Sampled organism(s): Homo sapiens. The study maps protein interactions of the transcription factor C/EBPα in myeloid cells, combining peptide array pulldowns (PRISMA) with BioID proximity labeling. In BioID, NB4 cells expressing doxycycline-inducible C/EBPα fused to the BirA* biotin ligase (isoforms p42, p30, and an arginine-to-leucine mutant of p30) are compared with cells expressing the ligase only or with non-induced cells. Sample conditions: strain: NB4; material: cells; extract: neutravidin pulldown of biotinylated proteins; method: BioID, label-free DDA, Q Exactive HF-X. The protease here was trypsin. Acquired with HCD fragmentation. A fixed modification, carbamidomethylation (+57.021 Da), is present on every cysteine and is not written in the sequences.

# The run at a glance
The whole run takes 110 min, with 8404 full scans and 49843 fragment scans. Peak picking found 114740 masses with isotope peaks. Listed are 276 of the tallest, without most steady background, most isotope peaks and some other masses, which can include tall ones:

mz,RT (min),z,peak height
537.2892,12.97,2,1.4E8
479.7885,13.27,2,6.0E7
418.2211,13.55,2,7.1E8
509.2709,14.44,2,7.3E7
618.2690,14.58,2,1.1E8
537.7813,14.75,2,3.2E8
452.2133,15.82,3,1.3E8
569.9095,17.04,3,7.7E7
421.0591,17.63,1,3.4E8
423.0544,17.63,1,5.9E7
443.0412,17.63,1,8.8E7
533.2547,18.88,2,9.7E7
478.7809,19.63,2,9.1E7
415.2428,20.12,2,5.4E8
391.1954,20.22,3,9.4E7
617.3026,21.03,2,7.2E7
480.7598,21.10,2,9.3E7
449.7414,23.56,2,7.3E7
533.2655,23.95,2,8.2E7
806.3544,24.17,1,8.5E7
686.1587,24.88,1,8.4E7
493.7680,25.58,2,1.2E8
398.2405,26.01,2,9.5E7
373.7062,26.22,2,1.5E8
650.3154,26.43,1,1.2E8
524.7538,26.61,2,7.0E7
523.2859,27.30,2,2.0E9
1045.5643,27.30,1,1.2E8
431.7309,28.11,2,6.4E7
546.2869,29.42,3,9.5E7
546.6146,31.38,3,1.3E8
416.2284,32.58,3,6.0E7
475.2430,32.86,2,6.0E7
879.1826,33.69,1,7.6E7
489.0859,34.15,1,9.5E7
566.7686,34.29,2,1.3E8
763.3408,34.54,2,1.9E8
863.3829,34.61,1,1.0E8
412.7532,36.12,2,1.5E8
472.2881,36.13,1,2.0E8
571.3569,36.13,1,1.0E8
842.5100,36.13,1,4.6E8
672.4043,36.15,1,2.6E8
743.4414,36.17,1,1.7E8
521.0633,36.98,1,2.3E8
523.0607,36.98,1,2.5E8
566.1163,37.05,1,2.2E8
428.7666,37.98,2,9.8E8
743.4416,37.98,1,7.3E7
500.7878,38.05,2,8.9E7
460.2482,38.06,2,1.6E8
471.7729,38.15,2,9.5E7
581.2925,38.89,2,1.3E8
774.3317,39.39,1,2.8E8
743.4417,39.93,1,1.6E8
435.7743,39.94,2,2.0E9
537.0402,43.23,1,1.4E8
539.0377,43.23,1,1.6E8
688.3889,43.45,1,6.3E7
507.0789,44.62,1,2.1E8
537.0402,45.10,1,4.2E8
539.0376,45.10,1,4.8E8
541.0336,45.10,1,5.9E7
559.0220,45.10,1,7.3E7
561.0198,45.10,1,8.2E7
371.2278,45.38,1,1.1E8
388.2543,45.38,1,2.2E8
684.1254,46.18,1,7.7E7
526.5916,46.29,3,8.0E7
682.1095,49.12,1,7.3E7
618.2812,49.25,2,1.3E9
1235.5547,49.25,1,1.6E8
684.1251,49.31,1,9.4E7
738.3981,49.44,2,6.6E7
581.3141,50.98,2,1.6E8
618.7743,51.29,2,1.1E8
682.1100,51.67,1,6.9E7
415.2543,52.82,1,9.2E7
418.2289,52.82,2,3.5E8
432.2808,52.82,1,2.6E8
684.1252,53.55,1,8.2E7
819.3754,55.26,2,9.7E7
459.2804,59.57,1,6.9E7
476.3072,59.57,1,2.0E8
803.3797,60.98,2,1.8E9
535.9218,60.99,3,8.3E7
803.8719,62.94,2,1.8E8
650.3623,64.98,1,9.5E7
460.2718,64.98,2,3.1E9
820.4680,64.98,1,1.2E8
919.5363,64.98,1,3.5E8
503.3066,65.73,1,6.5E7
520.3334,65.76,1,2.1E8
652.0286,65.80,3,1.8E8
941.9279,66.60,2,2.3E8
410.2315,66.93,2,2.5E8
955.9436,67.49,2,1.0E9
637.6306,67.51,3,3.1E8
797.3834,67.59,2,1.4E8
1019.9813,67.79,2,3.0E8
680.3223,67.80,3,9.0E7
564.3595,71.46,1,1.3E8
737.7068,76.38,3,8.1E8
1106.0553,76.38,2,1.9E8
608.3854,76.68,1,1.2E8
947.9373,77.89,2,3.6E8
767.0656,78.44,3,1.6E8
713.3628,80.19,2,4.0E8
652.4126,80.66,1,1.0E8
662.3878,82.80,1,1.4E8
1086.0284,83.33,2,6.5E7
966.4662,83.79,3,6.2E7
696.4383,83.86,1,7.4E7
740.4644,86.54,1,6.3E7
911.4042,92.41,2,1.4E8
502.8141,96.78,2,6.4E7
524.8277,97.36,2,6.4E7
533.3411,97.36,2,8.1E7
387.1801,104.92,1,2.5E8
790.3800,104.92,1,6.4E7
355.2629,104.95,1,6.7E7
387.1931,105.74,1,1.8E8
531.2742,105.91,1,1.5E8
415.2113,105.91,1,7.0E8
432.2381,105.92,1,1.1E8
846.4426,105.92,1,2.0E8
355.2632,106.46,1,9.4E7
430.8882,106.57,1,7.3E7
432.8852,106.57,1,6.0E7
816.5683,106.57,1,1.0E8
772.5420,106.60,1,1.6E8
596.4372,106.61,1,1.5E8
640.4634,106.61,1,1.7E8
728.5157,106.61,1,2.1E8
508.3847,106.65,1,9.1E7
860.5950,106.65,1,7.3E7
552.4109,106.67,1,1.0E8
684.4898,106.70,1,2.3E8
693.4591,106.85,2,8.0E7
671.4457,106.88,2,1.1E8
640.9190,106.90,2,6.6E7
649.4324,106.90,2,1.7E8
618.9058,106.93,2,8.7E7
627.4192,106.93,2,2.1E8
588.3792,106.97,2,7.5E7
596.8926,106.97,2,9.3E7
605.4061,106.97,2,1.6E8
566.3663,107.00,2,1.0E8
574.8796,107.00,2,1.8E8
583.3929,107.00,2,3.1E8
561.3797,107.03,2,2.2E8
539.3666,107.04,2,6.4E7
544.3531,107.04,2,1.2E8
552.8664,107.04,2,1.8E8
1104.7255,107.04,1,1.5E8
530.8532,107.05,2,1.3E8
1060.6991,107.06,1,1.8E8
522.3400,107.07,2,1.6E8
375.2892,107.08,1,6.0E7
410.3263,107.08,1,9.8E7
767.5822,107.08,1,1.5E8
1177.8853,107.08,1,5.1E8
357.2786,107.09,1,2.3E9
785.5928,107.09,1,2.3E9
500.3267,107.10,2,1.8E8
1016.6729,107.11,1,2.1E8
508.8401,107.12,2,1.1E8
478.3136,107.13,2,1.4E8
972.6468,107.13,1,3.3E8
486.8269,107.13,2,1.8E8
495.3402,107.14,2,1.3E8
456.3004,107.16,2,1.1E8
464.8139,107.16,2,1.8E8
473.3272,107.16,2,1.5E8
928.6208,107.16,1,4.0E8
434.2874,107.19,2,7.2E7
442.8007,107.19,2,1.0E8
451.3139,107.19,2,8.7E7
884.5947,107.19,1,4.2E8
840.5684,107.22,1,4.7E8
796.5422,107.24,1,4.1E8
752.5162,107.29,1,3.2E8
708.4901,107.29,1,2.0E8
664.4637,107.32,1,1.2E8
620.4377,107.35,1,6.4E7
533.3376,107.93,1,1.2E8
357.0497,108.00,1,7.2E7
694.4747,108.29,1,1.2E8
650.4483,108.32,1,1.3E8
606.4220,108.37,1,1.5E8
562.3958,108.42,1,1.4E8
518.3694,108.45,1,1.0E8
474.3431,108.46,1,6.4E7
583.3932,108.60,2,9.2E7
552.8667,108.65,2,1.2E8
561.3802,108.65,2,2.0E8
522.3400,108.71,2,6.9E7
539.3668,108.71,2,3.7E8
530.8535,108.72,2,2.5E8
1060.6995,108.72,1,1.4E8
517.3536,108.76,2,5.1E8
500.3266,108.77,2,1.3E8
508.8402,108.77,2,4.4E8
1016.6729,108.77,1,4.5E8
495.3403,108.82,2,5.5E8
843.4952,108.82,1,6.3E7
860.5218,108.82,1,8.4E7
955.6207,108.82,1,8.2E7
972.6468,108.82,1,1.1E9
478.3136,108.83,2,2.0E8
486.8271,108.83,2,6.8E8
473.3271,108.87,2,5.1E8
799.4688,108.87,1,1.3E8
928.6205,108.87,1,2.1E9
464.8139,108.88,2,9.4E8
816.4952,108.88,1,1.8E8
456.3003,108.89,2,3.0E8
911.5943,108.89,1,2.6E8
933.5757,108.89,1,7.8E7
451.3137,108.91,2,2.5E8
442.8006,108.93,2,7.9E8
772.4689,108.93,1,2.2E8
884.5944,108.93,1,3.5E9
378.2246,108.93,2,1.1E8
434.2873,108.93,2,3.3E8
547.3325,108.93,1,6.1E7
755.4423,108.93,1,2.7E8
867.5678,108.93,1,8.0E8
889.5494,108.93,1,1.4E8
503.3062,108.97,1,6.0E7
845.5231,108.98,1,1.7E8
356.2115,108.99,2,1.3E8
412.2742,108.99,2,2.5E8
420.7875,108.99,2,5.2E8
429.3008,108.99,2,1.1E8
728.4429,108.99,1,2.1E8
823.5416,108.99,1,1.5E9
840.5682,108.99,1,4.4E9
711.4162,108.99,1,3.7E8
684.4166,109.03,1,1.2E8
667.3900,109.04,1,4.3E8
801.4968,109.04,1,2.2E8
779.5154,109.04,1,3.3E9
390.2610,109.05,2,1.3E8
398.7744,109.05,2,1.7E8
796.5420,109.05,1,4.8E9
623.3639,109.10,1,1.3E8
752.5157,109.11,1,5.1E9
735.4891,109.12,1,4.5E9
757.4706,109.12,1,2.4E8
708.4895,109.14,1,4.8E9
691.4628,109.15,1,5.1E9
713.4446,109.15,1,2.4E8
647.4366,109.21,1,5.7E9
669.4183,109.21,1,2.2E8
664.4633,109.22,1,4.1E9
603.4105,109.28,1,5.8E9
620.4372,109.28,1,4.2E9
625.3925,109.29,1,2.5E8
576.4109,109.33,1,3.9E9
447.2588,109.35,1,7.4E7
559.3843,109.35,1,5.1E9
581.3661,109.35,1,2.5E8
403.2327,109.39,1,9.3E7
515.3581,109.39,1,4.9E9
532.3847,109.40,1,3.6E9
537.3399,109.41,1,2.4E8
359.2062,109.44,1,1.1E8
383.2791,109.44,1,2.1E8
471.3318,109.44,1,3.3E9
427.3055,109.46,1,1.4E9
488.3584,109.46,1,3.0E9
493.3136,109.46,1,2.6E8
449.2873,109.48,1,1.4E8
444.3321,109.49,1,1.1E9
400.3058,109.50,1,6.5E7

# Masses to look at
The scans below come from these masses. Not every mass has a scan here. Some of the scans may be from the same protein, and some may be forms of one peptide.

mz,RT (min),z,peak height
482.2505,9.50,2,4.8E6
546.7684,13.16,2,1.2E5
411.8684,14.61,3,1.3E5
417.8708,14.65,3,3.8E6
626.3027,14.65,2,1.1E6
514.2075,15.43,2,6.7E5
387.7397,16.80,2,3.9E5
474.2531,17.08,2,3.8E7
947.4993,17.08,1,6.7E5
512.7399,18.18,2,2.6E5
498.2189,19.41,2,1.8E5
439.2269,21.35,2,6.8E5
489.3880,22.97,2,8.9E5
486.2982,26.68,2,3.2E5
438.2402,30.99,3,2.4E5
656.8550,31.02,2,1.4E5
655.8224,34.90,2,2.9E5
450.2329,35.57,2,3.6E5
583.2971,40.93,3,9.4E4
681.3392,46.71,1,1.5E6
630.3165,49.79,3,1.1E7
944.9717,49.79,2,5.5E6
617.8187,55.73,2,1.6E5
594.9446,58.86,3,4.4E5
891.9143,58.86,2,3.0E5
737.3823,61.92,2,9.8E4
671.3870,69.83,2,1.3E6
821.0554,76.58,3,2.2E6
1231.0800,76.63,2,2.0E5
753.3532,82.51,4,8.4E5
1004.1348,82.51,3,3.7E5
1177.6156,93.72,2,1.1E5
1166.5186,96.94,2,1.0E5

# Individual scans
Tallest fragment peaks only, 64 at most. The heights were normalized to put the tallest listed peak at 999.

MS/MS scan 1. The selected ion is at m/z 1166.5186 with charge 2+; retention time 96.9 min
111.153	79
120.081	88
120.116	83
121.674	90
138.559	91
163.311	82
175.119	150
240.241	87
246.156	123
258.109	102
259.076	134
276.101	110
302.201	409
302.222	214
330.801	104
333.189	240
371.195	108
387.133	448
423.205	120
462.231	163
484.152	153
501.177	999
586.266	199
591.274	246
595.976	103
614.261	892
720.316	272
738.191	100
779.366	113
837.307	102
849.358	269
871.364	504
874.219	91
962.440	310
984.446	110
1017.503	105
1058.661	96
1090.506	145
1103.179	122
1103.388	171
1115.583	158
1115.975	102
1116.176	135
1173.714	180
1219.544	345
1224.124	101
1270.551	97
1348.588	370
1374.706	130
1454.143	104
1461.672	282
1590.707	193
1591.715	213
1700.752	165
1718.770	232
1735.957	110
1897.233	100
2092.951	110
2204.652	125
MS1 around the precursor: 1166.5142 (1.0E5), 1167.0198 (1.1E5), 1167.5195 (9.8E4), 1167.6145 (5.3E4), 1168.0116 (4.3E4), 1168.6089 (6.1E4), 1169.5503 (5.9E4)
Peptide matches:
1. M[Oxidation]QQ[Ammonia-loss]NIQELEEQLEEEESAR	55%
2. M[Oxidation]Q[Ammonia-loss]QNIQELEEQLEEEESAR	15%
3. other	30%
Source protein: Myosin-9 (MYH9, P35579), if the peptide is right
Peak identities (top candidate):
  175.119 y1
  246.156 y2
  258.109 QE internal
  259.076 b2-NH3
  276.101 b2
  333.189 y3
  371.195 IQE internal
  387.133 b3
  462.231 y4
  484.152 b4-NH3
  501.177 b4
  586.266 a5
  591.274 y5
  614.261 b5
  720.316 y6
  849.358 y7
  871.364 b7
  962.440 y8
  984.446 b8
  1090.506 y9
  1219.544 y10
  1348.588 y11
  1461.672 y12
  1590.707 y13
  1591.715 y13 isotope
  1700.752 y14-H2O
  1718.770 y14

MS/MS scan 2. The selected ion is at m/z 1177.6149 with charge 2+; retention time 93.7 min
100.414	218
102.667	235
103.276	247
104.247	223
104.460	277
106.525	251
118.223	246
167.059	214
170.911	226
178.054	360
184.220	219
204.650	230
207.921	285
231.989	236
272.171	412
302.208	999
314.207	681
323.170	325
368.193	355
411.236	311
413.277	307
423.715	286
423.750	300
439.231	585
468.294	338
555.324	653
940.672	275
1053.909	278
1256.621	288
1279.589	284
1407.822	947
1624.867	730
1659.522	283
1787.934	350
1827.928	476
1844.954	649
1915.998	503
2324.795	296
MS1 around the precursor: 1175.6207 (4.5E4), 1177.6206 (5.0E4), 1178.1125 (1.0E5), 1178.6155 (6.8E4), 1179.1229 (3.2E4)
Peptide matches:
1. GPAAAAAGYGCPLLSDLTLSPVPR	90%
Source protein: Transcription factor Gibbin (AHDC1, Q5TGY3)
Peak identities:
  272.171 y2
  314.207 LLS internal
  368.193 b5
  411.236 a6
  439.231 b6
  468.294 y4
  555.324 y5
  1407.822 y13
  1624.867 y15
  1787.934 y16
  1827.928 y17-NH3
  1844.954 y17
  1915.998 y18

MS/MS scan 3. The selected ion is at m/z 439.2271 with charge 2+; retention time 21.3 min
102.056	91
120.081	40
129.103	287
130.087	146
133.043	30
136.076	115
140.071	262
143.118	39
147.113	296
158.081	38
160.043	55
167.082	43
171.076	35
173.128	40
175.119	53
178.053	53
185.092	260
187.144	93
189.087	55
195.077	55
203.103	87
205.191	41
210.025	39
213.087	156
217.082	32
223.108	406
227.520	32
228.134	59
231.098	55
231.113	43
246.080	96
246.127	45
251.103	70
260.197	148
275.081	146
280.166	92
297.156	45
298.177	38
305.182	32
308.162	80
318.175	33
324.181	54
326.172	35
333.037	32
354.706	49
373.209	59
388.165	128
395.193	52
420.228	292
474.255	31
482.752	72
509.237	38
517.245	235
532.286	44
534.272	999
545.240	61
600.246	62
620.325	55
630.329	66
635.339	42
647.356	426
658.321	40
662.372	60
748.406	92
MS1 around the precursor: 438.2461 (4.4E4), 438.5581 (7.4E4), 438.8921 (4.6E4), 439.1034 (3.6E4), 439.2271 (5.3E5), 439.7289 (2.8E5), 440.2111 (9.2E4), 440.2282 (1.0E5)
Peptide matches:
1. ETINCLK	99%
Source protein: YEATS domain-containing protein 4 (YEATS4, O95619)
Peak identities:
  102.056 a1
  129.103 y1-H2O
  130.087 y1-NH3
  133.043 Imm-C(cam)
  147.113 y1
  203.103 a2
  213.087 b2-H2O
  228.134 IN internal
  231.098 b2
  260.197 y2
  275.081 NC internal
  324.181 y5^2+
  326.172 b3-H2O
  388.165 INC internal
  420.228 y3
  517.245 y4-NH3
  534.272 y4
  600.246 b5-H2O
  630.329 y5-NH3
  647.356 y5
  748.406 y6

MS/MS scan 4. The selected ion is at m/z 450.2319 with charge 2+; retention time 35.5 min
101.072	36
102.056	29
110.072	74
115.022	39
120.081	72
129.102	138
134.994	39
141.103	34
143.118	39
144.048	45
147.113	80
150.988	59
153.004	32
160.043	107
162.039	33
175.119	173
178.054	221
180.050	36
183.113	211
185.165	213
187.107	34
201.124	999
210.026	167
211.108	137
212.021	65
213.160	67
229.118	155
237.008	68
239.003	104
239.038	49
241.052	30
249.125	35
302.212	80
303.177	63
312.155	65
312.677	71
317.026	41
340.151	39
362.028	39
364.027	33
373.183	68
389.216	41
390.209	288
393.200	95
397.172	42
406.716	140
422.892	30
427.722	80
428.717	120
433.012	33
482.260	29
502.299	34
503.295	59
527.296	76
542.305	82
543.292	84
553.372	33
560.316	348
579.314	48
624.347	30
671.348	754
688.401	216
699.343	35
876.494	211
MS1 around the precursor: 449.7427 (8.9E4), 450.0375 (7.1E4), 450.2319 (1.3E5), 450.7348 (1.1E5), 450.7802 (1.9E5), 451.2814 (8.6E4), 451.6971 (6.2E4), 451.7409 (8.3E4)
Peptide matches:
1. DLE[Dehydrated]GLSQR	90%
Source protein: Myosin-9 (MYH9, P35579)
Peak identities:
  101.072 Imm-Q
  175.119 y1
  201.124 a2
  211.108 b2-H2O
  229.118 b2
  303.177 y2
  312.155 a3
  340.151 b3
  373.183 y3-NH3
  390.209 y3
  397.172 b4
  503.295 y4
  542.305 y5-H2O
  543.292 y5-NH3
  560.316 y5
  671.348 y6

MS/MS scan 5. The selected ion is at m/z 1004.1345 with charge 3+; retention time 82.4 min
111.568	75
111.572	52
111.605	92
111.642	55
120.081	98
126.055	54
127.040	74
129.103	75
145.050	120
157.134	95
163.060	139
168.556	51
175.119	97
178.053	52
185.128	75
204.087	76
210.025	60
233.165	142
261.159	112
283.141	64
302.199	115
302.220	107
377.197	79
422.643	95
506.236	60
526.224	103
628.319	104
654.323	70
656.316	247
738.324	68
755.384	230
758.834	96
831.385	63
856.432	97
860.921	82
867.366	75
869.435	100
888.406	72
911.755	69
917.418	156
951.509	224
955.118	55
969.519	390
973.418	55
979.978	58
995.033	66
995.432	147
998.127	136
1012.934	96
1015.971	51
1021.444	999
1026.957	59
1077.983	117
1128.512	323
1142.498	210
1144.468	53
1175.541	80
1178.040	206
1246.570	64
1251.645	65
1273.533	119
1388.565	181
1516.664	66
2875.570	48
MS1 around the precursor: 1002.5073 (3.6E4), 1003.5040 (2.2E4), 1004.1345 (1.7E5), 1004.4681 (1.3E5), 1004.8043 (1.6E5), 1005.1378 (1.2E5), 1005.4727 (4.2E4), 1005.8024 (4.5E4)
Peptide matches:
1. FLSNGHVTIPGQQDKDMFQETMEAMR	99%
Source protein: Myosin-9 (MYH9, P35579)
Peak identities:
  120.081 Imm-F
  175.119 y1
  233.165 a2
  261.159 b2
  283.141 PGQ internal
  377.197 y3
  506.236 y4
  526.224 PGQQD internal
  628.319 a6
  654.323 PGQQDK internal
  656.316 b6
  738.324 y6
  755.384 b7
  758.834 y12^2+
  856.432 b8
  860.921 b16-NH3^2+
  867.366 y7
  869.435 b16^2+
  888.406 y23^3+
  917.418 y24^3+
  951.509 b9-H2O
  955.118 y25^3+
  969.519 b9
  995.432 y8
  998.127 p-H2O^3+
  1012.934 y17-NH3^2+
  1021.444 y17^2+
  1077.983 y18^2+
  1128.512 y19^2+
  1142.498 y9
  1178.040 y20^2+
  1246.570 y21^2+
  1251.645 b12
  1273.533 y10
  1388.565 y11
  1516.664 y12

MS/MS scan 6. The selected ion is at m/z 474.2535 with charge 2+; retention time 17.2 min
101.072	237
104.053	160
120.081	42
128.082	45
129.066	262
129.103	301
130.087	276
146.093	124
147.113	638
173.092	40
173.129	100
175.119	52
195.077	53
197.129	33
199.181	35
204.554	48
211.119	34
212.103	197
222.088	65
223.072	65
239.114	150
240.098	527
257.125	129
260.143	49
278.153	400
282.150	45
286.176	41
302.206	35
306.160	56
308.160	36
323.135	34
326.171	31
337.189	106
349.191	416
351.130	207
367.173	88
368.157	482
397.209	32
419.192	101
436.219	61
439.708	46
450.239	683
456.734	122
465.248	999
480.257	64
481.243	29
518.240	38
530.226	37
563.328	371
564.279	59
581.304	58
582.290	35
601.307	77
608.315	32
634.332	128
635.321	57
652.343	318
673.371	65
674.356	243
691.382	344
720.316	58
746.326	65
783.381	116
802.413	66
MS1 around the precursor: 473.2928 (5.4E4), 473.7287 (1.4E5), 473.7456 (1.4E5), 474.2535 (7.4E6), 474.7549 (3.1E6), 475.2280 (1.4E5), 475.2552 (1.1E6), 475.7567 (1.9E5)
Peptide matches:
1. QQQLTAMK	99%
Source protein: Myosin-9 (MYH9, P35579) (or a close relative)
Peak identities:
  101.072 a1
  104.053 Imm-M
  129.103 y1-H2O
  130.087 y1-NH3
  147.113 y1
  173.092 TA internal
  239.114 b2-H2O
  240.098 b2-NH3
  257.125 b2
  260.143 y2-H2O
  278.153 y2
  286.176 LTA internal
  337.189 y6-H2O^2+
  349.191 y3
  367.173 b3-H2O
  368.157 b3-NH3
  450.239 y4
  465.248 p-H2O^2+
  480.257 b4-H2O
  481.243 b4-NH3
  563.328 y5
  581.304 b5-H2O
  582.290 b5-NH3
  652.343 b6-H2O
  673.371 y6-H2O
  674.356 y6-NH3
  691.382 y6
  783.381 b7-H2O
  802.413 y7-NH3

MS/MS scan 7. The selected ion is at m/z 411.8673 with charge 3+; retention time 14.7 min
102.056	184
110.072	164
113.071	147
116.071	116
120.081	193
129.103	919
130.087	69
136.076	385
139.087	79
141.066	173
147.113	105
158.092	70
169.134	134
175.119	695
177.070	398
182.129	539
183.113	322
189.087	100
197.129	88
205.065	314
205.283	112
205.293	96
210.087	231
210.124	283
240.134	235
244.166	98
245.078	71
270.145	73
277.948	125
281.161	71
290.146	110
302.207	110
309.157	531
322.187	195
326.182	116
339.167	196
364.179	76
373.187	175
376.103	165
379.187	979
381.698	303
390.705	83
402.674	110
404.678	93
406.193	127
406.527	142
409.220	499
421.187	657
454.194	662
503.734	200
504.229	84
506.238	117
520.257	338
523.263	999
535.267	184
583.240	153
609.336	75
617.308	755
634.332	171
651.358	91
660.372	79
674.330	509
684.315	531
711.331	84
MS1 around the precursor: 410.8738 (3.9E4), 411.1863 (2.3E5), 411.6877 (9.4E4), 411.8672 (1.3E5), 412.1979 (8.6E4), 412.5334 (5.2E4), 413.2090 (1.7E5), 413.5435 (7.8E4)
Peptide matches:
1. QVEDE[Dehydrated]KNSFR	45%
2. QVED[Dehydrated]EKNSFR	25%
3. QVE[Dehydrated]DEKNSFR	15%
Source protein: Myosin-9 (MYH9, P35579)
Peak identities (top candidate):
  102.056 Imm-E
  120.081 Imm-F
  158.092 y1-NH3
  175.119 y1
  210.124 b2-H2O
  322.187 y2
  326.182 y5^2+
  339.167 b3-H2O
  373.187 y6-NH3^2+
  381.698 y6^2+
  404.678 b7-NH3^2+
  406.193 p-NH3^3+
  406.527 p-NH3^3+ isotope
  409.220 y3
  454.194 b4-H2O
  503.734 y8^2+
  506.238 y4-NH3
  523.263 y4
  583.240 b5
  634.332 y5-NH3
  651.358 y5
  711.331 b6

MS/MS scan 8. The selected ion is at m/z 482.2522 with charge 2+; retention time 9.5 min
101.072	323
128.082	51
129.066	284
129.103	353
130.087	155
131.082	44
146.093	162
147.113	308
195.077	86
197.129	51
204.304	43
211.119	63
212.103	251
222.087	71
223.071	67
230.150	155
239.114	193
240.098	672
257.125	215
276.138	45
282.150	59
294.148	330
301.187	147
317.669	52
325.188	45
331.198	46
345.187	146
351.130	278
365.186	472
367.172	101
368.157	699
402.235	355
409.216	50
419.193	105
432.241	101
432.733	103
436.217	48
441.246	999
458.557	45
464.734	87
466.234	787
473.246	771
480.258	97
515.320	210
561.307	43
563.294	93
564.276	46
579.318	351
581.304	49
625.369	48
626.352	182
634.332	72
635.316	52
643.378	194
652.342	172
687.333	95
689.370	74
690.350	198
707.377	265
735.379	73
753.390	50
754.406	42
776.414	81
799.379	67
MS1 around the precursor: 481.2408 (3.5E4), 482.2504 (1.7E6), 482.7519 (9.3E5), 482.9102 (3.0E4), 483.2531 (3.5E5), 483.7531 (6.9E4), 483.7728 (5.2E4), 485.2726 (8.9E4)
Compared with scan 6, the neutral mass is about 16.00 Da heavier. Recurring here: scan 6's b2 and y1. Moved by the same mass: scan 6's y2 to 294.148, y3 to 365.186, y4 to 466.234, y5 to 579.318, y6 to 707.377.
Peptide matches:
1. QQQLTAM[Oxidation]K	99%
Source protein: Myosin-9 (MYH9, P35579) (or a close relative)
Peak identities:
  101.072 a1
  129.103 y1-H2O
  130.087 y1-NH3
  147.113 y1
  230.150 y2-CH4SO
  239.114 b2-H2O
  240.098 b2-NH3
  257.125 b2
  276.138 y2-H2O
  294.148 y2
  301.187 y3-CH4SO
  345.187 y6-H2O^2+
  365.186 y3
  367.172 b3-H2O
  368.157 b3-NH3
  402.235 y4-CH4SO
  409.216 y7-H2O^2+
  466.234 y4
  473.246 p-H2O^2+
  480.258 b4-H2O
  515.320 y5-CH4SO
  561.307 y5-H2O
  579.318 y5
  581.304 b5-H2O
  643.378 y6-CH4SO
  652.342 b6-H2O
  689.370 y6-H2O
  690.350 y6-NH3
  707.377 y6
  753.390 b7-CH4SO
  799.379 b7-H2O

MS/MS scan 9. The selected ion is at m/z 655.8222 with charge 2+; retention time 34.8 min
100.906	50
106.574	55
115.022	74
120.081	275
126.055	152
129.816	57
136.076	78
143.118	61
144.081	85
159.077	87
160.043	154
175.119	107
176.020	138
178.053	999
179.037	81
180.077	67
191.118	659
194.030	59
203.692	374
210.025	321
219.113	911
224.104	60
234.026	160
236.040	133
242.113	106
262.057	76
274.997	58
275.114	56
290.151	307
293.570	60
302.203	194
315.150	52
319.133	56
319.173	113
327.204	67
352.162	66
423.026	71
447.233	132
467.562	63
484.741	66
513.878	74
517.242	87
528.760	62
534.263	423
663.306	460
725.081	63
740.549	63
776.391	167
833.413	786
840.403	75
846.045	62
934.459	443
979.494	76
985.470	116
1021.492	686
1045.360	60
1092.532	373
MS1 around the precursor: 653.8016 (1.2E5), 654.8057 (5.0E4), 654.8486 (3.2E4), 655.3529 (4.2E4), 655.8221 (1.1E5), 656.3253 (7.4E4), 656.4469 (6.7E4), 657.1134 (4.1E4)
Peptide matches:
1. AFASTGLESGASGR	99%
Source protein: Transcription factor Gibbin (AHDC1, Q5TGY3)
Peak identities:
  120.081 Imm-F
  159.077 AS internal
  175.119 y1
  191.118 a2
  219.113 b2
  290.151 b3
  319.173 y3
  447.233 y5
  517.242 b6-H2O
  534.263 y6
  663.306 y7
  776.391 y8
  833.413 y9
  934.459 y10
  1021.492 y11
  1092.532 y12

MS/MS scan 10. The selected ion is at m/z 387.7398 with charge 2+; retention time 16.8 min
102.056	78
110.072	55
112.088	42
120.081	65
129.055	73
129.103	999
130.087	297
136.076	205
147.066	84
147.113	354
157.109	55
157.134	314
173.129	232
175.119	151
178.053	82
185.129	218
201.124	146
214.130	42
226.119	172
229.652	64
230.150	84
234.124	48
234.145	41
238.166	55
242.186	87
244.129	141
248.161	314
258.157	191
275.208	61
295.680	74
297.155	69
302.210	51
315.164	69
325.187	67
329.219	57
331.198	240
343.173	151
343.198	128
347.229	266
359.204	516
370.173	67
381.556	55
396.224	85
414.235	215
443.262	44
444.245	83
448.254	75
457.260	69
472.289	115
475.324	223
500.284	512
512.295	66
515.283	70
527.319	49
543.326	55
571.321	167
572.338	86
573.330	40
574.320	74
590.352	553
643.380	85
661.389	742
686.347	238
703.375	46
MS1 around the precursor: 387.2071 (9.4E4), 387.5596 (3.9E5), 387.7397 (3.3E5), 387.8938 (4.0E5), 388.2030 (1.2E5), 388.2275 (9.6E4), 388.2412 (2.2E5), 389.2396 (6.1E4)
Peptide matches:
1. LADKVTK	99%
Source protein: Myosin-9 (MYH9, P35579)
Peak identities:
  129.103 y1-H2O
  130.087 y1-NH3
  147.113 y1
  157.134 a2
  173.129 VT-CO internal
  185.129 b2
  201.124 VT internal
  229.652 y4-NH3^2+
  230.150 y2-H2O
  238.166 y4^2+
  244.129 DK internal
  248.161 y2
  295.680 y5^2+
  315.164 ADK internal
  329.219 y3-H2O
  331.198 y6^2+
  343.198 DKV internal
  347.229 y3
  414.235 ADKV internal
  444.245 DKVT internal
  475.324 y4
  527.319 b5
  572.338 y5-H2O
  573.330 y5-NH3
  590.352 y5
  643.380 y6-H2O
  661.389 y6

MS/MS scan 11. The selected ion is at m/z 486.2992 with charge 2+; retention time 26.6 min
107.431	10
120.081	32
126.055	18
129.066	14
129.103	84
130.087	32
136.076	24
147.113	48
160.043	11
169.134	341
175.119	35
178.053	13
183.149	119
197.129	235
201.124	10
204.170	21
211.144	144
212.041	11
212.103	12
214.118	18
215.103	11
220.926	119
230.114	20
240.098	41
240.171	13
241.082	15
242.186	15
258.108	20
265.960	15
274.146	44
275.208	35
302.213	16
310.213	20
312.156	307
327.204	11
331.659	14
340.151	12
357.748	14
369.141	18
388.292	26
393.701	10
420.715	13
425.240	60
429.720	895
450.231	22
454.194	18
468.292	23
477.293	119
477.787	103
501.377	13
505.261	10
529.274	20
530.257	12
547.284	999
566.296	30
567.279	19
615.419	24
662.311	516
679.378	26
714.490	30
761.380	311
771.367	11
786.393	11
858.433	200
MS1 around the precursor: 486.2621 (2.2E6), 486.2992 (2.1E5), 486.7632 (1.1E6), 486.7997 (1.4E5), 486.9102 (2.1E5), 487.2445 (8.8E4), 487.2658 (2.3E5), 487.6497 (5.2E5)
Peptide matches:
1. QEVNILKK	90%
Source protein: Myosin-9 (MYH9, P35579)
Peak identities:
  129.103 y1-H2O
  130.087 y1-NH3
  147.113 y1
  230.114 a2
  240.098 b2-H2O
  241.082 b2-NH3
  258.108 b2
  275.208 y2
  340.151 b3-NH3
  357.748 y6^2+
  388.292 y3
  454.194 b4-NH3
  477.293 p-H2O^2+
  477.787 p-NH3^2+
  501.377 y4
  566.296 b5-H2O
  567.279 b5-NH3
  615.419 y5
  679.378 b6-H2O
  714.490 y6

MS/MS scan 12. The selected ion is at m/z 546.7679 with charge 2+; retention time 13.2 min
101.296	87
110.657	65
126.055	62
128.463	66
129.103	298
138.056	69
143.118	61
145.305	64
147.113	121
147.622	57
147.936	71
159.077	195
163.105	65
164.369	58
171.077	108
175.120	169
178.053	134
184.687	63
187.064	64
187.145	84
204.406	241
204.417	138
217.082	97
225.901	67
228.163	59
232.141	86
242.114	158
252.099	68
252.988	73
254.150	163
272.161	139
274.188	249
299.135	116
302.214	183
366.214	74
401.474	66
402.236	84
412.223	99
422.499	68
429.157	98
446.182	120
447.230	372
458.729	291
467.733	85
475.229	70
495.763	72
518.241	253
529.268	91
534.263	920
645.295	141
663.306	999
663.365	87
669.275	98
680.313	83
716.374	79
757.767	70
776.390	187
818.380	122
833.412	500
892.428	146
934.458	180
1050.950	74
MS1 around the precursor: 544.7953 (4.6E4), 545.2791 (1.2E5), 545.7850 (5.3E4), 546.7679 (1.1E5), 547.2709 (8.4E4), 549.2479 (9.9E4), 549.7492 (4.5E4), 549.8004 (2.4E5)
Compared with scan 9, the neutral mass is about 218.11 Da lighter. Shared peaks include scan 9's y1, y5, y6, y7, y8, y9 and y10.
Peptide matches:
1. ASTGLESGASGR	99%
Source protein: Transcription factor Gibbin (AHDC1, Q5TGY3)
Peak identities:
  159.077 b2
  175.120 y1
  217.082 ES internal
  232.141 y2
  242.114 b3-H2O
  254.150 TGL-H2O internal
  272.161 TGL internal
  299.135 b4-H2O
  412.223 b5-H2O
  447.230 y5
  458.729 y10-H2O^2+
  467.733 y10^2+
  534.263 y6
  645.295 y7-H2O
  663.306 y7
  776.390 y8
  833.412 y9
  934.458 y10

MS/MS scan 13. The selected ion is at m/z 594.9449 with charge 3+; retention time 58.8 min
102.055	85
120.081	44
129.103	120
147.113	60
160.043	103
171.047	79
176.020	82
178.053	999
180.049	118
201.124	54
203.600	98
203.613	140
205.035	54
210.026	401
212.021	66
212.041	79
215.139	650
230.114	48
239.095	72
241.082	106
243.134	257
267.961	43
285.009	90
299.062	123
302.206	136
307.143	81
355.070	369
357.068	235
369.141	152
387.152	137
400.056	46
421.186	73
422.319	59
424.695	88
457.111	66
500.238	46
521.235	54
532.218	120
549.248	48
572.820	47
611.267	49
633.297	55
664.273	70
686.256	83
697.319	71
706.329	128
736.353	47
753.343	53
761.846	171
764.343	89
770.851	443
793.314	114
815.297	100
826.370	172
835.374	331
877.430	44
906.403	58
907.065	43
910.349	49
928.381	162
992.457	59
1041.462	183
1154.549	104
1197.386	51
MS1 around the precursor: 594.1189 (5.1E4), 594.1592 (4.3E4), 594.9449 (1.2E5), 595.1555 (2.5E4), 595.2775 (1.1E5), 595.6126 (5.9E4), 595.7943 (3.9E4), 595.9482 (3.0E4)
Peptide matches:
1. LEEEQIILEDQNCK with a sodium ion in place of a proton (+21.982 Da) (unlocalised)	90%
Source protein: Myosin-9 (MYH9, P35579)
Peak identities:
  102.055 Imm-E
  129.103 y1-H2O
  147.113 y1
  215.139 a2
  243.134 b2
  307.143 y2
  369.141 EEQ-H2O internal
  387.152 EEQ internal
  421.186 y3
  500.238 EEQI internal
  521.235 y8^2+
  532.218 y4-NH3
  549.248 y4
  611.267 b5-H2O
  633.297 y10-NH3^2+
  686.256 y5
  697.319 y11-H2O^2+
  706.329 y11^2+
  761.846 y12-H2O^2+
  770.851 y12^2+
  815.297 y6
  826.370 y13-H2O^2+
  835.374 y13^2+
  928.381 y7
  1041.462 y8
  1154.549 y9

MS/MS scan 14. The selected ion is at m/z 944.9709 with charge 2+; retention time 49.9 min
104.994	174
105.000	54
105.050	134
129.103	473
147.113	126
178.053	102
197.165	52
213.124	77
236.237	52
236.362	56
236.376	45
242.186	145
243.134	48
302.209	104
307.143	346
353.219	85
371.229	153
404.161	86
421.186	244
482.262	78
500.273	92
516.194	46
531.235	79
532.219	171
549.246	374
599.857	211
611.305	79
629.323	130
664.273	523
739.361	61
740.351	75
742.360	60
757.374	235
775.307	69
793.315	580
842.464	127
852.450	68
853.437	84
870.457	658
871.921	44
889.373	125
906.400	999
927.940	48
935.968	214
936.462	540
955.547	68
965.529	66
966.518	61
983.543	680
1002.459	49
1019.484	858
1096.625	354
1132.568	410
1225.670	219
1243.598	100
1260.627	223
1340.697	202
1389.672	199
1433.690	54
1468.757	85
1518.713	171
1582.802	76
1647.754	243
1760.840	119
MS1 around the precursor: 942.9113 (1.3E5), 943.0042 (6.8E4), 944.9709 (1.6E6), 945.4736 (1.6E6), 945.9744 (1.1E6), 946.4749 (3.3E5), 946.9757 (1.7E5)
Against scan 13, the neutral mass is about 106.11 Da heavier. The peaks in common include that scan's y1, y2, y3 and y4.
Peptide matches:
1. KLEEEQIILEDQNCK	99%
Source protein: Myosin-9 (MYH9, P35579)
Peak identities:
  129.103 y1-H2O
  147.113 y1
  242.186 b2
  243.134 LE internal
  307.143 y2
  353.219 b3-H2O
  371.229 b3
  404.161 y3-NH3
  421.186 y3
  482.262 b4-H2O
  500.273 b4
  516.194 EEEQ internal
  531.235 y4-H2O
  532.219 y4-NH3
  549.246 y4
  611.305 b5-H2O
  664.273 y5
  739.361 b6-H2O
  740.351 b6-NH3
  757.374 b6
  775.307 y6-H2O
  793.315 y6
  842.464 a7
  852.450 b7-H2O
  853.437 b7-NH3
  870.457 b7
  871.921 b14^2+
  889.373 y7-NH3
  906.400 y7
  935.968 p-H2O^2+
  936.462 p-NH3^2+
  955.547 a8
  965.529 b8-H2O
  966.518 b8-NH3
  983.543 b8
  1002.459 y8-NH3
  1019.484 y8
  1096.625 b9
  1132.568 y9
  1225.670 b10
  1243.598 y10-NH3
  1260.627 y10
  1340.697 b11
  1389.672 y11
  1468.757 b12
  1518.713 y12
  1582.802 b13
  1647.754 y13
  1760.840 y14

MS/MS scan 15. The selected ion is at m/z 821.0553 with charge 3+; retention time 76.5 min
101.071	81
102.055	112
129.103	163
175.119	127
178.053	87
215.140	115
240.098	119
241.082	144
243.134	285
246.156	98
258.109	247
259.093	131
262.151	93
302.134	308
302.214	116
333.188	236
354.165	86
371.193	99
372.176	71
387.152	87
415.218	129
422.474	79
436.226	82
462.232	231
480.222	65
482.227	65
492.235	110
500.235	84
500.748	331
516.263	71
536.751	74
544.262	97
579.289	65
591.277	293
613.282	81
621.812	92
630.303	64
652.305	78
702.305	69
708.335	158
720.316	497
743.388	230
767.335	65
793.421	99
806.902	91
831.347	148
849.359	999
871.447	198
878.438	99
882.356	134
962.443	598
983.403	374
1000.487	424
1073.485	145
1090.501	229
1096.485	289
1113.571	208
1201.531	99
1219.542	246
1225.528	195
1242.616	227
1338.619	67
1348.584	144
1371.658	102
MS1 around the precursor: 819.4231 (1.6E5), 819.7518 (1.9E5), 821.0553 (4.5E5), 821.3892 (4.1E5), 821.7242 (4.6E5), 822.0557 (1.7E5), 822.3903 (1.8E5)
Peptide matches:
1. KMQQNIQELEEQLEEEESAR	99%
Source protein: Myosin-9 (MYH9, P35579)
Peak identities:
  101.071 Imm-Q
  102.055 Imm-E
  175.119 y1
  215.140 EL-CO internal
  240.098 QE-H2O internal
  241.082 EE-H2O internal
  243.134 EL internal
  246.156 y2
  258.109 QE internal
  259.093 EE internal
  333.188 y3
  354.165 ELE-H2O internal
  371.193 IQE internal
  372.176 ELE internal
  387.152 EEQ internal
  436.226 b7^2+
  462.232 y4
  492.235 b8-NH3^2+
  500.235 QELE internal
  500.748 b8^2+
  516.263 b4
  536.751 y9-H2O^2+
  591.277 y5
  613.282 b5-NH3
  621.812 b10^2+
  630.303 b5
  702.305 y6-H2O
  720.316 y6
  743.388 b6
  806.902 b13^2+
  831.347 y7-H2O
  849.359 y7
  871.447 b7
  962.443 y8
  1000.487 b8
  1073.485 y9-NH3
  1090.501 y9
  1113.571 b9
  1201.531 y10-H2O
  1219.542 y10
  1242.616 b10
  1348.584 y11
  1371.658 b11

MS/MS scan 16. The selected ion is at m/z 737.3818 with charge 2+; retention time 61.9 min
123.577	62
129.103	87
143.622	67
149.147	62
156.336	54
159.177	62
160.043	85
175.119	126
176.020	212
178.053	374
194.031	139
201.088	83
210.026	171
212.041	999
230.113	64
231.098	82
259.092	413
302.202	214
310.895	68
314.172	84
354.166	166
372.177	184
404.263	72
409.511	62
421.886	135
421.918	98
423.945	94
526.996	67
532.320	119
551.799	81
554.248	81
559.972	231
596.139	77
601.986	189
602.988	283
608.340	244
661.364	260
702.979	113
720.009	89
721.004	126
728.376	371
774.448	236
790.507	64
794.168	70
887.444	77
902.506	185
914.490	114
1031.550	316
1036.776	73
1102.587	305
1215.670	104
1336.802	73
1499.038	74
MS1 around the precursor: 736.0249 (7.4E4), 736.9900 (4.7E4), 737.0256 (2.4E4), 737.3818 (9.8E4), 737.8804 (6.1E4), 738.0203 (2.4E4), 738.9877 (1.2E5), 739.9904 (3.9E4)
Peptide matches:
1. EELAEQLEQTKR	99%
Source protein: Myosin-9 (MYH9, P35579)
Peak identities:
  175.119 y1
  201.088 AE internal
  230.113 QT internal
  231.098 a2
  259.092 b2
  314.172 ELA internal
  354.166 b3-H2O
  372.177 b3
  404.263 y3
  532.320 y4
  551.799 y9^2+
  554.248 b5-H2O
  608.340 y10^2+
  661.364 y5
  728.376 p-H2O^2+
  774.448 y6
  902.506 y7
  1031.550 y8
  1102.587 y9
  1215.670 y10

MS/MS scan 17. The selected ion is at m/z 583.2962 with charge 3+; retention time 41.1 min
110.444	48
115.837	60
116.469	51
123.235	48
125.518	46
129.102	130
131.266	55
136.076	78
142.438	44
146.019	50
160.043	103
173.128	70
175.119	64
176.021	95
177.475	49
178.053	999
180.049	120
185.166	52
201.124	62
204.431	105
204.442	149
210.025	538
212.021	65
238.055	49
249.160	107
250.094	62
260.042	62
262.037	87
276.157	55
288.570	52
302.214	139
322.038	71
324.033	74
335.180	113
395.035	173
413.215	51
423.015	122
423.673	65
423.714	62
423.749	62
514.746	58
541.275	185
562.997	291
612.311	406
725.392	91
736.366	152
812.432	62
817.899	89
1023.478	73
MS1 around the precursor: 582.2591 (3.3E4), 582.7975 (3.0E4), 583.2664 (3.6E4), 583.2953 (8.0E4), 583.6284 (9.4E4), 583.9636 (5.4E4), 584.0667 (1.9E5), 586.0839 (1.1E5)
Peptide matches:
1. IYKEIECSIAGAHEK	99%
Source protein: THO complex subunit 7 (THOC7, Q6I9Y2)
Peak identities:
  129.102 y1-H2O
  136.076 Imm-Y
  249.160 a2
  276.157 y2
  413.215 y3
  541.275 y5
  612.311 y6
  725.392 y7
  736.366 y13^2+
  812.432 y8
  817.899 y14^2+
  1023.478 b8

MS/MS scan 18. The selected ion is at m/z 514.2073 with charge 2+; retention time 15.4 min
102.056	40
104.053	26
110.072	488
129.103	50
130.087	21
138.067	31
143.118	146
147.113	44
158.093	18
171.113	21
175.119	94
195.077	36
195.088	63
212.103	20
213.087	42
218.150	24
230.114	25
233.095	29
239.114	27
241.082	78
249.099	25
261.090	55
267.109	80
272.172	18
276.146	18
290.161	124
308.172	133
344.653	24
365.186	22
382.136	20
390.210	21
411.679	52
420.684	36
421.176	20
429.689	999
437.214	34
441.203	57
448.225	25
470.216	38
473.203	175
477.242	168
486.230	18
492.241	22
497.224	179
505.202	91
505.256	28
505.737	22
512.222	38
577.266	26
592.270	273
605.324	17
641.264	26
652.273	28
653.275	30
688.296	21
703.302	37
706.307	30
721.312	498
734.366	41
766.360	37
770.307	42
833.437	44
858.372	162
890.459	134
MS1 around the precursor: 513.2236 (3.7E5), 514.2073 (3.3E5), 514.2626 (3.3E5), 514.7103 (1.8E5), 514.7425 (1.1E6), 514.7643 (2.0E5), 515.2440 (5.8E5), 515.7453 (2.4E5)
Peptide matches:
1. QEEEM[Oxidation]M[Oxidation]AK	90%
Source protein: Myosin-9 (MYH9, P35579)
Peak identities:
  102.056 Imm-E
  104.053 Imm-M
  129.103 y1-H2O
  130.087 y1-NH3
  147.113 y1
  218.150 y2
  230.114 a2
  241.082 b2-NH3
  365.186 y3
  448.225 y4-CH4SO
  505.202 p-H2O^2+
  512.222 y4
  577.266 y5-CH4SO
  641.264 y5
  706.307 y6-CH4SO
  770.307 y6

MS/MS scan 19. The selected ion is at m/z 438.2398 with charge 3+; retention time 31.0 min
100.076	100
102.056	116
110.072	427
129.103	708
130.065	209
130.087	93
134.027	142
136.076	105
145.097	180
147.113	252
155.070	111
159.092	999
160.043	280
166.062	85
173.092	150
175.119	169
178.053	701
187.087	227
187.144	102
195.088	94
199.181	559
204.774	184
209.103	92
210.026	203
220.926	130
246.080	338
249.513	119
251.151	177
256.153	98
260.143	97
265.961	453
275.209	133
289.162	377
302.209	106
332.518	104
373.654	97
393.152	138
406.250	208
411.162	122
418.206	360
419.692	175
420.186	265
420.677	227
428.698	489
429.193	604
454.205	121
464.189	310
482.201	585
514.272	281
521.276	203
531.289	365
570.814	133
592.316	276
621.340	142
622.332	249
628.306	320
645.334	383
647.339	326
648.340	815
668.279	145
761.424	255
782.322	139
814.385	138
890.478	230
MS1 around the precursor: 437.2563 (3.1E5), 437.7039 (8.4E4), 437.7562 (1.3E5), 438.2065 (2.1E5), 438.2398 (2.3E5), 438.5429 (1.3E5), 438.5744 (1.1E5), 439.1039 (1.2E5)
Peptide matches:
1. ATLHAQVADMKK	99%
Source protein: Myosin-9 (MYH9, P35579)
Peak identities:
  110.072 Imm-H
  129.103 y1-H2O
  130.087 y1-NH3
  145.097 a2
  147.113 y1
  173.092 b2
  275.209 y2
  406.250 y3
  514.272 y9^2+
  521.276 y4
  570.814 y10^2+
  592.316 y5
  621.340 y11^2+
  622.332 b6
  890.478 y8

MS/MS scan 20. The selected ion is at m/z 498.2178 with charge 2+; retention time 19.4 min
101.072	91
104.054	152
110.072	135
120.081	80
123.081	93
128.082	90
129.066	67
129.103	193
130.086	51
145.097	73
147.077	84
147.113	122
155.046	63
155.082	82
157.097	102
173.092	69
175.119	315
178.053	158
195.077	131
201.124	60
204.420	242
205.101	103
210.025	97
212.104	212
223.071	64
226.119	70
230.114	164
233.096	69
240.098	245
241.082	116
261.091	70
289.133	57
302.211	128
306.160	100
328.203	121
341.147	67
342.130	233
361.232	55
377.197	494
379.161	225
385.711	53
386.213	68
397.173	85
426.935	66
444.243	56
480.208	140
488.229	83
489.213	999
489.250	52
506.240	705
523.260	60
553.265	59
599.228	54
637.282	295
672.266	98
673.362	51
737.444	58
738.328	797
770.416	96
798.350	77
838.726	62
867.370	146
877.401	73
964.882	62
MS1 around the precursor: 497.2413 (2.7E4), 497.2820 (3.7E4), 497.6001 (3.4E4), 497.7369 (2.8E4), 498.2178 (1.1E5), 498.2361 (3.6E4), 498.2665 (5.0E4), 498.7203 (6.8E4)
Relative to scan 5, the neutral mass is about 2014.96 Da lighter. The peaks in common include scan 5's y1, y3, y4, y6 and y7.
Peptide matches:
1. QETMEAMR	99%
Source protein: Myosin-9 (MYH9, P35579)
Peak identities:
  101.072 a1
  104.054 Imm-M
  175.119 y1
  205.101 TM-CO internal
  230.114 a2
  233.096 TM internal
  240.098 b2-H2O
  241.082 b2-NH3
  261.091 ME internal
  289.133 y2-NH3
  306.160 y2
  341.147 b3-H2O
  342.130 b3-NH3
  377.197 y3
  488.229 y4-H2O
  489.213 p-H2O^2+
  506.240 y4
  637.282 y5
  672.266 b6-H2O
  738.328 y6
  867.370 y7

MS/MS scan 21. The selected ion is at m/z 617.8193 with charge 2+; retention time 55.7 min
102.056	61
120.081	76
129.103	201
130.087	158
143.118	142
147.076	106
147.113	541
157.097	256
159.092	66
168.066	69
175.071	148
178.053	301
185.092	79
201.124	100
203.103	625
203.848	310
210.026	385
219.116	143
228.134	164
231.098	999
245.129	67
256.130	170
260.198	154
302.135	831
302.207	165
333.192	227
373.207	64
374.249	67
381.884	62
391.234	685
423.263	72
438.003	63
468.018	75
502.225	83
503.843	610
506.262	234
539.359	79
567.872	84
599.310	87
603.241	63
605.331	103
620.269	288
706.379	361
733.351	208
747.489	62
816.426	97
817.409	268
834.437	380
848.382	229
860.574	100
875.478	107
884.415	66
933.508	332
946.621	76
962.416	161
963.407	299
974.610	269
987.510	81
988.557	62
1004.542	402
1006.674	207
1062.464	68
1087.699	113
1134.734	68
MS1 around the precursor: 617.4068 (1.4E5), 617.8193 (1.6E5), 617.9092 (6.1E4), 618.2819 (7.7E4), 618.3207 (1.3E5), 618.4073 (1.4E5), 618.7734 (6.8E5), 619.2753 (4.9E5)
Peptide matches:
1. TEAVQTVDPFK	99%
Source protein: Pre-mRNA-splicing factor SYF1 (XAB2, Q9HCS7)
Peak identities:
  102.056 Imm-E
  120.081 Imm-F
  129.103 y1-H2O
  130.087 y1-NH3
  147.113 y1
  201.124 TV internal
  203.103 a2
  228.134 VQ internal
  231.098 b2
  245.129 PF internal
  302.135 b3
  391.234 y3
  506.262 y4
  605.331 y5
  706.379 y6
  816.426 y7-H2O
  817.409 y7-NH3
  834.437 y7
  933.508 y8
  987.510 y9-NH3
  1004.542 y9

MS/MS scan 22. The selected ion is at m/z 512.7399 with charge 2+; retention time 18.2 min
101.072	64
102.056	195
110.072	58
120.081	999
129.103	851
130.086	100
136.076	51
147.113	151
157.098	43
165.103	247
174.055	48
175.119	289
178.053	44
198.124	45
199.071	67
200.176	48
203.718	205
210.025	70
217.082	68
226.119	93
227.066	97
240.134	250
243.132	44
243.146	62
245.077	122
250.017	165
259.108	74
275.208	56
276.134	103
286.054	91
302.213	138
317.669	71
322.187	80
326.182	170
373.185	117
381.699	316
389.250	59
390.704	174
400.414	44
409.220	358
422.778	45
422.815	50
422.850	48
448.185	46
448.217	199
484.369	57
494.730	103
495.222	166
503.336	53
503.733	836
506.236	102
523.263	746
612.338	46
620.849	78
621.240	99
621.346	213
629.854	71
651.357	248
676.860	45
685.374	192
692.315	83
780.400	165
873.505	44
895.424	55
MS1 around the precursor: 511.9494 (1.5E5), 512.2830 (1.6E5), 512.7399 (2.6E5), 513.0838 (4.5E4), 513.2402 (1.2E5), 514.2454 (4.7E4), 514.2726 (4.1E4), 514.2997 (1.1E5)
Peptide matches:
1. EDEKNSFR	99%
Source protein: Myosin-9 (MYH9, P35579)
Peak identities:
  102.056 a1
  120.081 Imm-F
  175.119 y1
  217.082 a2
  227.066 b2-H2O
  243.146 KN internal
  245.077 b2
  317.669 y5-NH3^2+
  322.187 y2
  326.182 y5^2+
  381.699 y6-H2O^2+
  390.704 y6^2+
  409.220 y3
  448.217 y7^2+
  503.733 p-H2O^2+
  506.236 y4-NH3
  523.263 y4
  651.357 y5
  780.400 y6
  895.424 y7

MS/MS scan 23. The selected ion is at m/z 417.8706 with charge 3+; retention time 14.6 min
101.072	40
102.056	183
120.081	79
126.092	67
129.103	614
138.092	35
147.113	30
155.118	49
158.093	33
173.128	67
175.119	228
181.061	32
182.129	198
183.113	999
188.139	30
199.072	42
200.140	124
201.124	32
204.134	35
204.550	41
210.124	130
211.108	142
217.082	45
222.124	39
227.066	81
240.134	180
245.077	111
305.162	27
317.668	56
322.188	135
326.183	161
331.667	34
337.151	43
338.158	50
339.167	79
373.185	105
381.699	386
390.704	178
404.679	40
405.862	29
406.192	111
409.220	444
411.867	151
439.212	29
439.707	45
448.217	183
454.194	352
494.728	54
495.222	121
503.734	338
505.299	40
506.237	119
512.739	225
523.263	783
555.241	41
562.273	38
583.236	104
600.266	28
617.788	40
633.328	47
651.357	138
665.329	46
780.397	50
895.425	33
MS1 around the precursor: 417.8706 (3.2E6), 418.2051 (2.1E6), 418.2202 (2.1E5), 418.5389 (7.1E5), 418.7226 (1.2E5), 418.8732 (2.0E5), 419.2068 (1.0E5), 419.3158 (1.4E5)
Compared with scan 22, the neutral mass is about 227.12 Da heavier. Shared peaks include scan 22's y3, y4, y5, y5^2+, y6, y6^2+, y7 and y7^2+.
Peptide matches:
1. QVEDEKNSFR	99%
Source protein: Myosin-9 (MYH9, P35579)
Peak identities:
  101.072 a1
  102.056 Imm-E
  120.081 Imm-F
  158.093 y1-NH3
  175.119 y1
  200.140 a2
  210.124 b2-H2O
  211.108 b2-NH3
  217.082 ED-CO internal
  227.066 ED-H2O internal
  245.077 ED internal
  305.162 y2-NH3
  317.668 y5-NH3^2+
  322.188 y2
  326.183 y5^2+
  339.167 b3-H2O
  381.699 y6-H2O^2+
  390.704 y6^2+
  409.220 y3
  411.867 p-H2O^3+
  439.212 y7-H2O^2+
  439.707 y7-NH3^2+
  448.217 y7^2+
  454.194 b4-H2O
  503.734 y8-H2O^2+
  506.237 y4-NH3
  512.739 y8^2+
  523.263 y4
  562.273 y9^2+
  583.236 b5-H2O
  651.357 y5
  780.397 y6
  895.425 y7

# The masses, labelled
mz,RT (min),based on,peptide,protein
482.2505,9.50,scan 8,QQQLTAM[Oxidation]K,MYH9 (or a close relative)
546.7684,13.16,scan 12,ASTGLESGASGR,AHDC1
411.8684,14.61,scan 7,QVEDE[Dehydrated]KNSFR (site uncertain),MYH9
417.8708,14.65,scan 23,QVEDEKNSFR,MYH9
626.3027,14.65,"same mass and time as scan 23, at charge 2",QVEDEKNSFR,MYH9
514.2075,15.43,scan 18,QEEEM[Oxidation]M[Oxidation]AK,MYH9
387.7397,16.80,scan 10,LADKVTK,MYH9
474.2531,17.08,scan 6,QQQLTAMK,MYH9 (or a close relative)
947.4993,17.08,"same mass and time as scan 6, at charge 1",QQQLTAMK,MYH9 (or a close relative)
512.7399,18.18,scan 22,EDEKNSFR,MYH9
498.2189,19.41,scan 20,QETMEAMR,MYH9
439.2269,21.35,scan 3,ETINCLK,YEATS4
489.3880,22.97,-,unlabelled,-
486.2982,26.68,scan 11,QEVNILKK,MYH9
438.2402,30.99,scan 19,ATLHAQVADMKK,MYH9
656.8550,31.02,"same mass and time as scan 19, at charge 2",ATLHAQVADMKK,MYH9
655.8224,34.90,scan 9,AFASTGLESGASGR,AHDC1
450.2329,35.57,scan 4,DLE[Dehydrated]GLSQR,MYH9
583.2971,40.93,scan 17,IYKEIECSIAGAHEK,THOC7
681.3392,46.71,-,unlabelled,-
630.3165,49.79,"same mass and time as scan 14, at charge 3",KLEEEQIILEDQNCK,MYH9
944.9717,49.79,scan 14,KLEEEQIILEDQNCK,MYH9
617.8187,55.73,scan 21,TEAVQTVDPFK,XAB2
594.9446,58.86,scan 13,"LEEEQIILEDQNCK plus a sodium ion in place of a proton (+21.982 Da), site not determined",MYH9
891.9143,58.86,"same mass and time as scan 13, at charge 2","LEEEQIILEDQNCK, carrying a sodium ion in place of a proton (+21.982 Da) at an undetermined site",MYH9
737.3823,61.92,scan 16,EELAEQLEQTKR,MYH9
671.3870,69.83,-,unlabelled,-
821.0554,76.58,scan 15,KMQQNIQELEEQLEEEESAR,MYH9
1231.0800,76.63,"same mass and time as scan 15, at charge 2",KMQQNIQELEEQLEEEESAR,MYH9
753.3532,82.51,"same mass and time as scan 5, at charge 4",FLSNGHVTIPGQQDKDMFQETMEAMR,MYH9
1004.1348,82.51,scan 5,FLSNGHVTIPGQQDKDMFQETMEAMR,MYH9
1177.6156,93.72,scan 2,GPAAAAAGYGCPLLSDLTLSPVPR,AHDC1
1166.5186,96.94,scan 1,M[Oxidation]QQ[Ammonia-loss]NIQELEEQLEEEESAR (uncertain),"MYH9, if the peptide is right"

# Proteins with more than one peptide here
- Scans 2, 9 and 12: 3 peptides of Transcription factor Gibbin (AHDC1, Q5TGY3). These scans cover residues 800-813 and 1530-1553 of its 1603 residues.
- Scans 4, 5, 6, 7, 8, 10, 11, 13, 14, 15, 16, 18, 19, 20, 22 and 23: 14 peptides of Myosin-9 (MYH9, P35579). These scans cover residues 302-327, 803-810, 843-850, 940-959, 975-989, 1167-1174, 1199-1210, 1271-1277, 1333-1342, 1360-1371 and 1393-1400 of its 1960 residues. 1 of the peptides could also come from a close relative. Scan 1 may belong here too.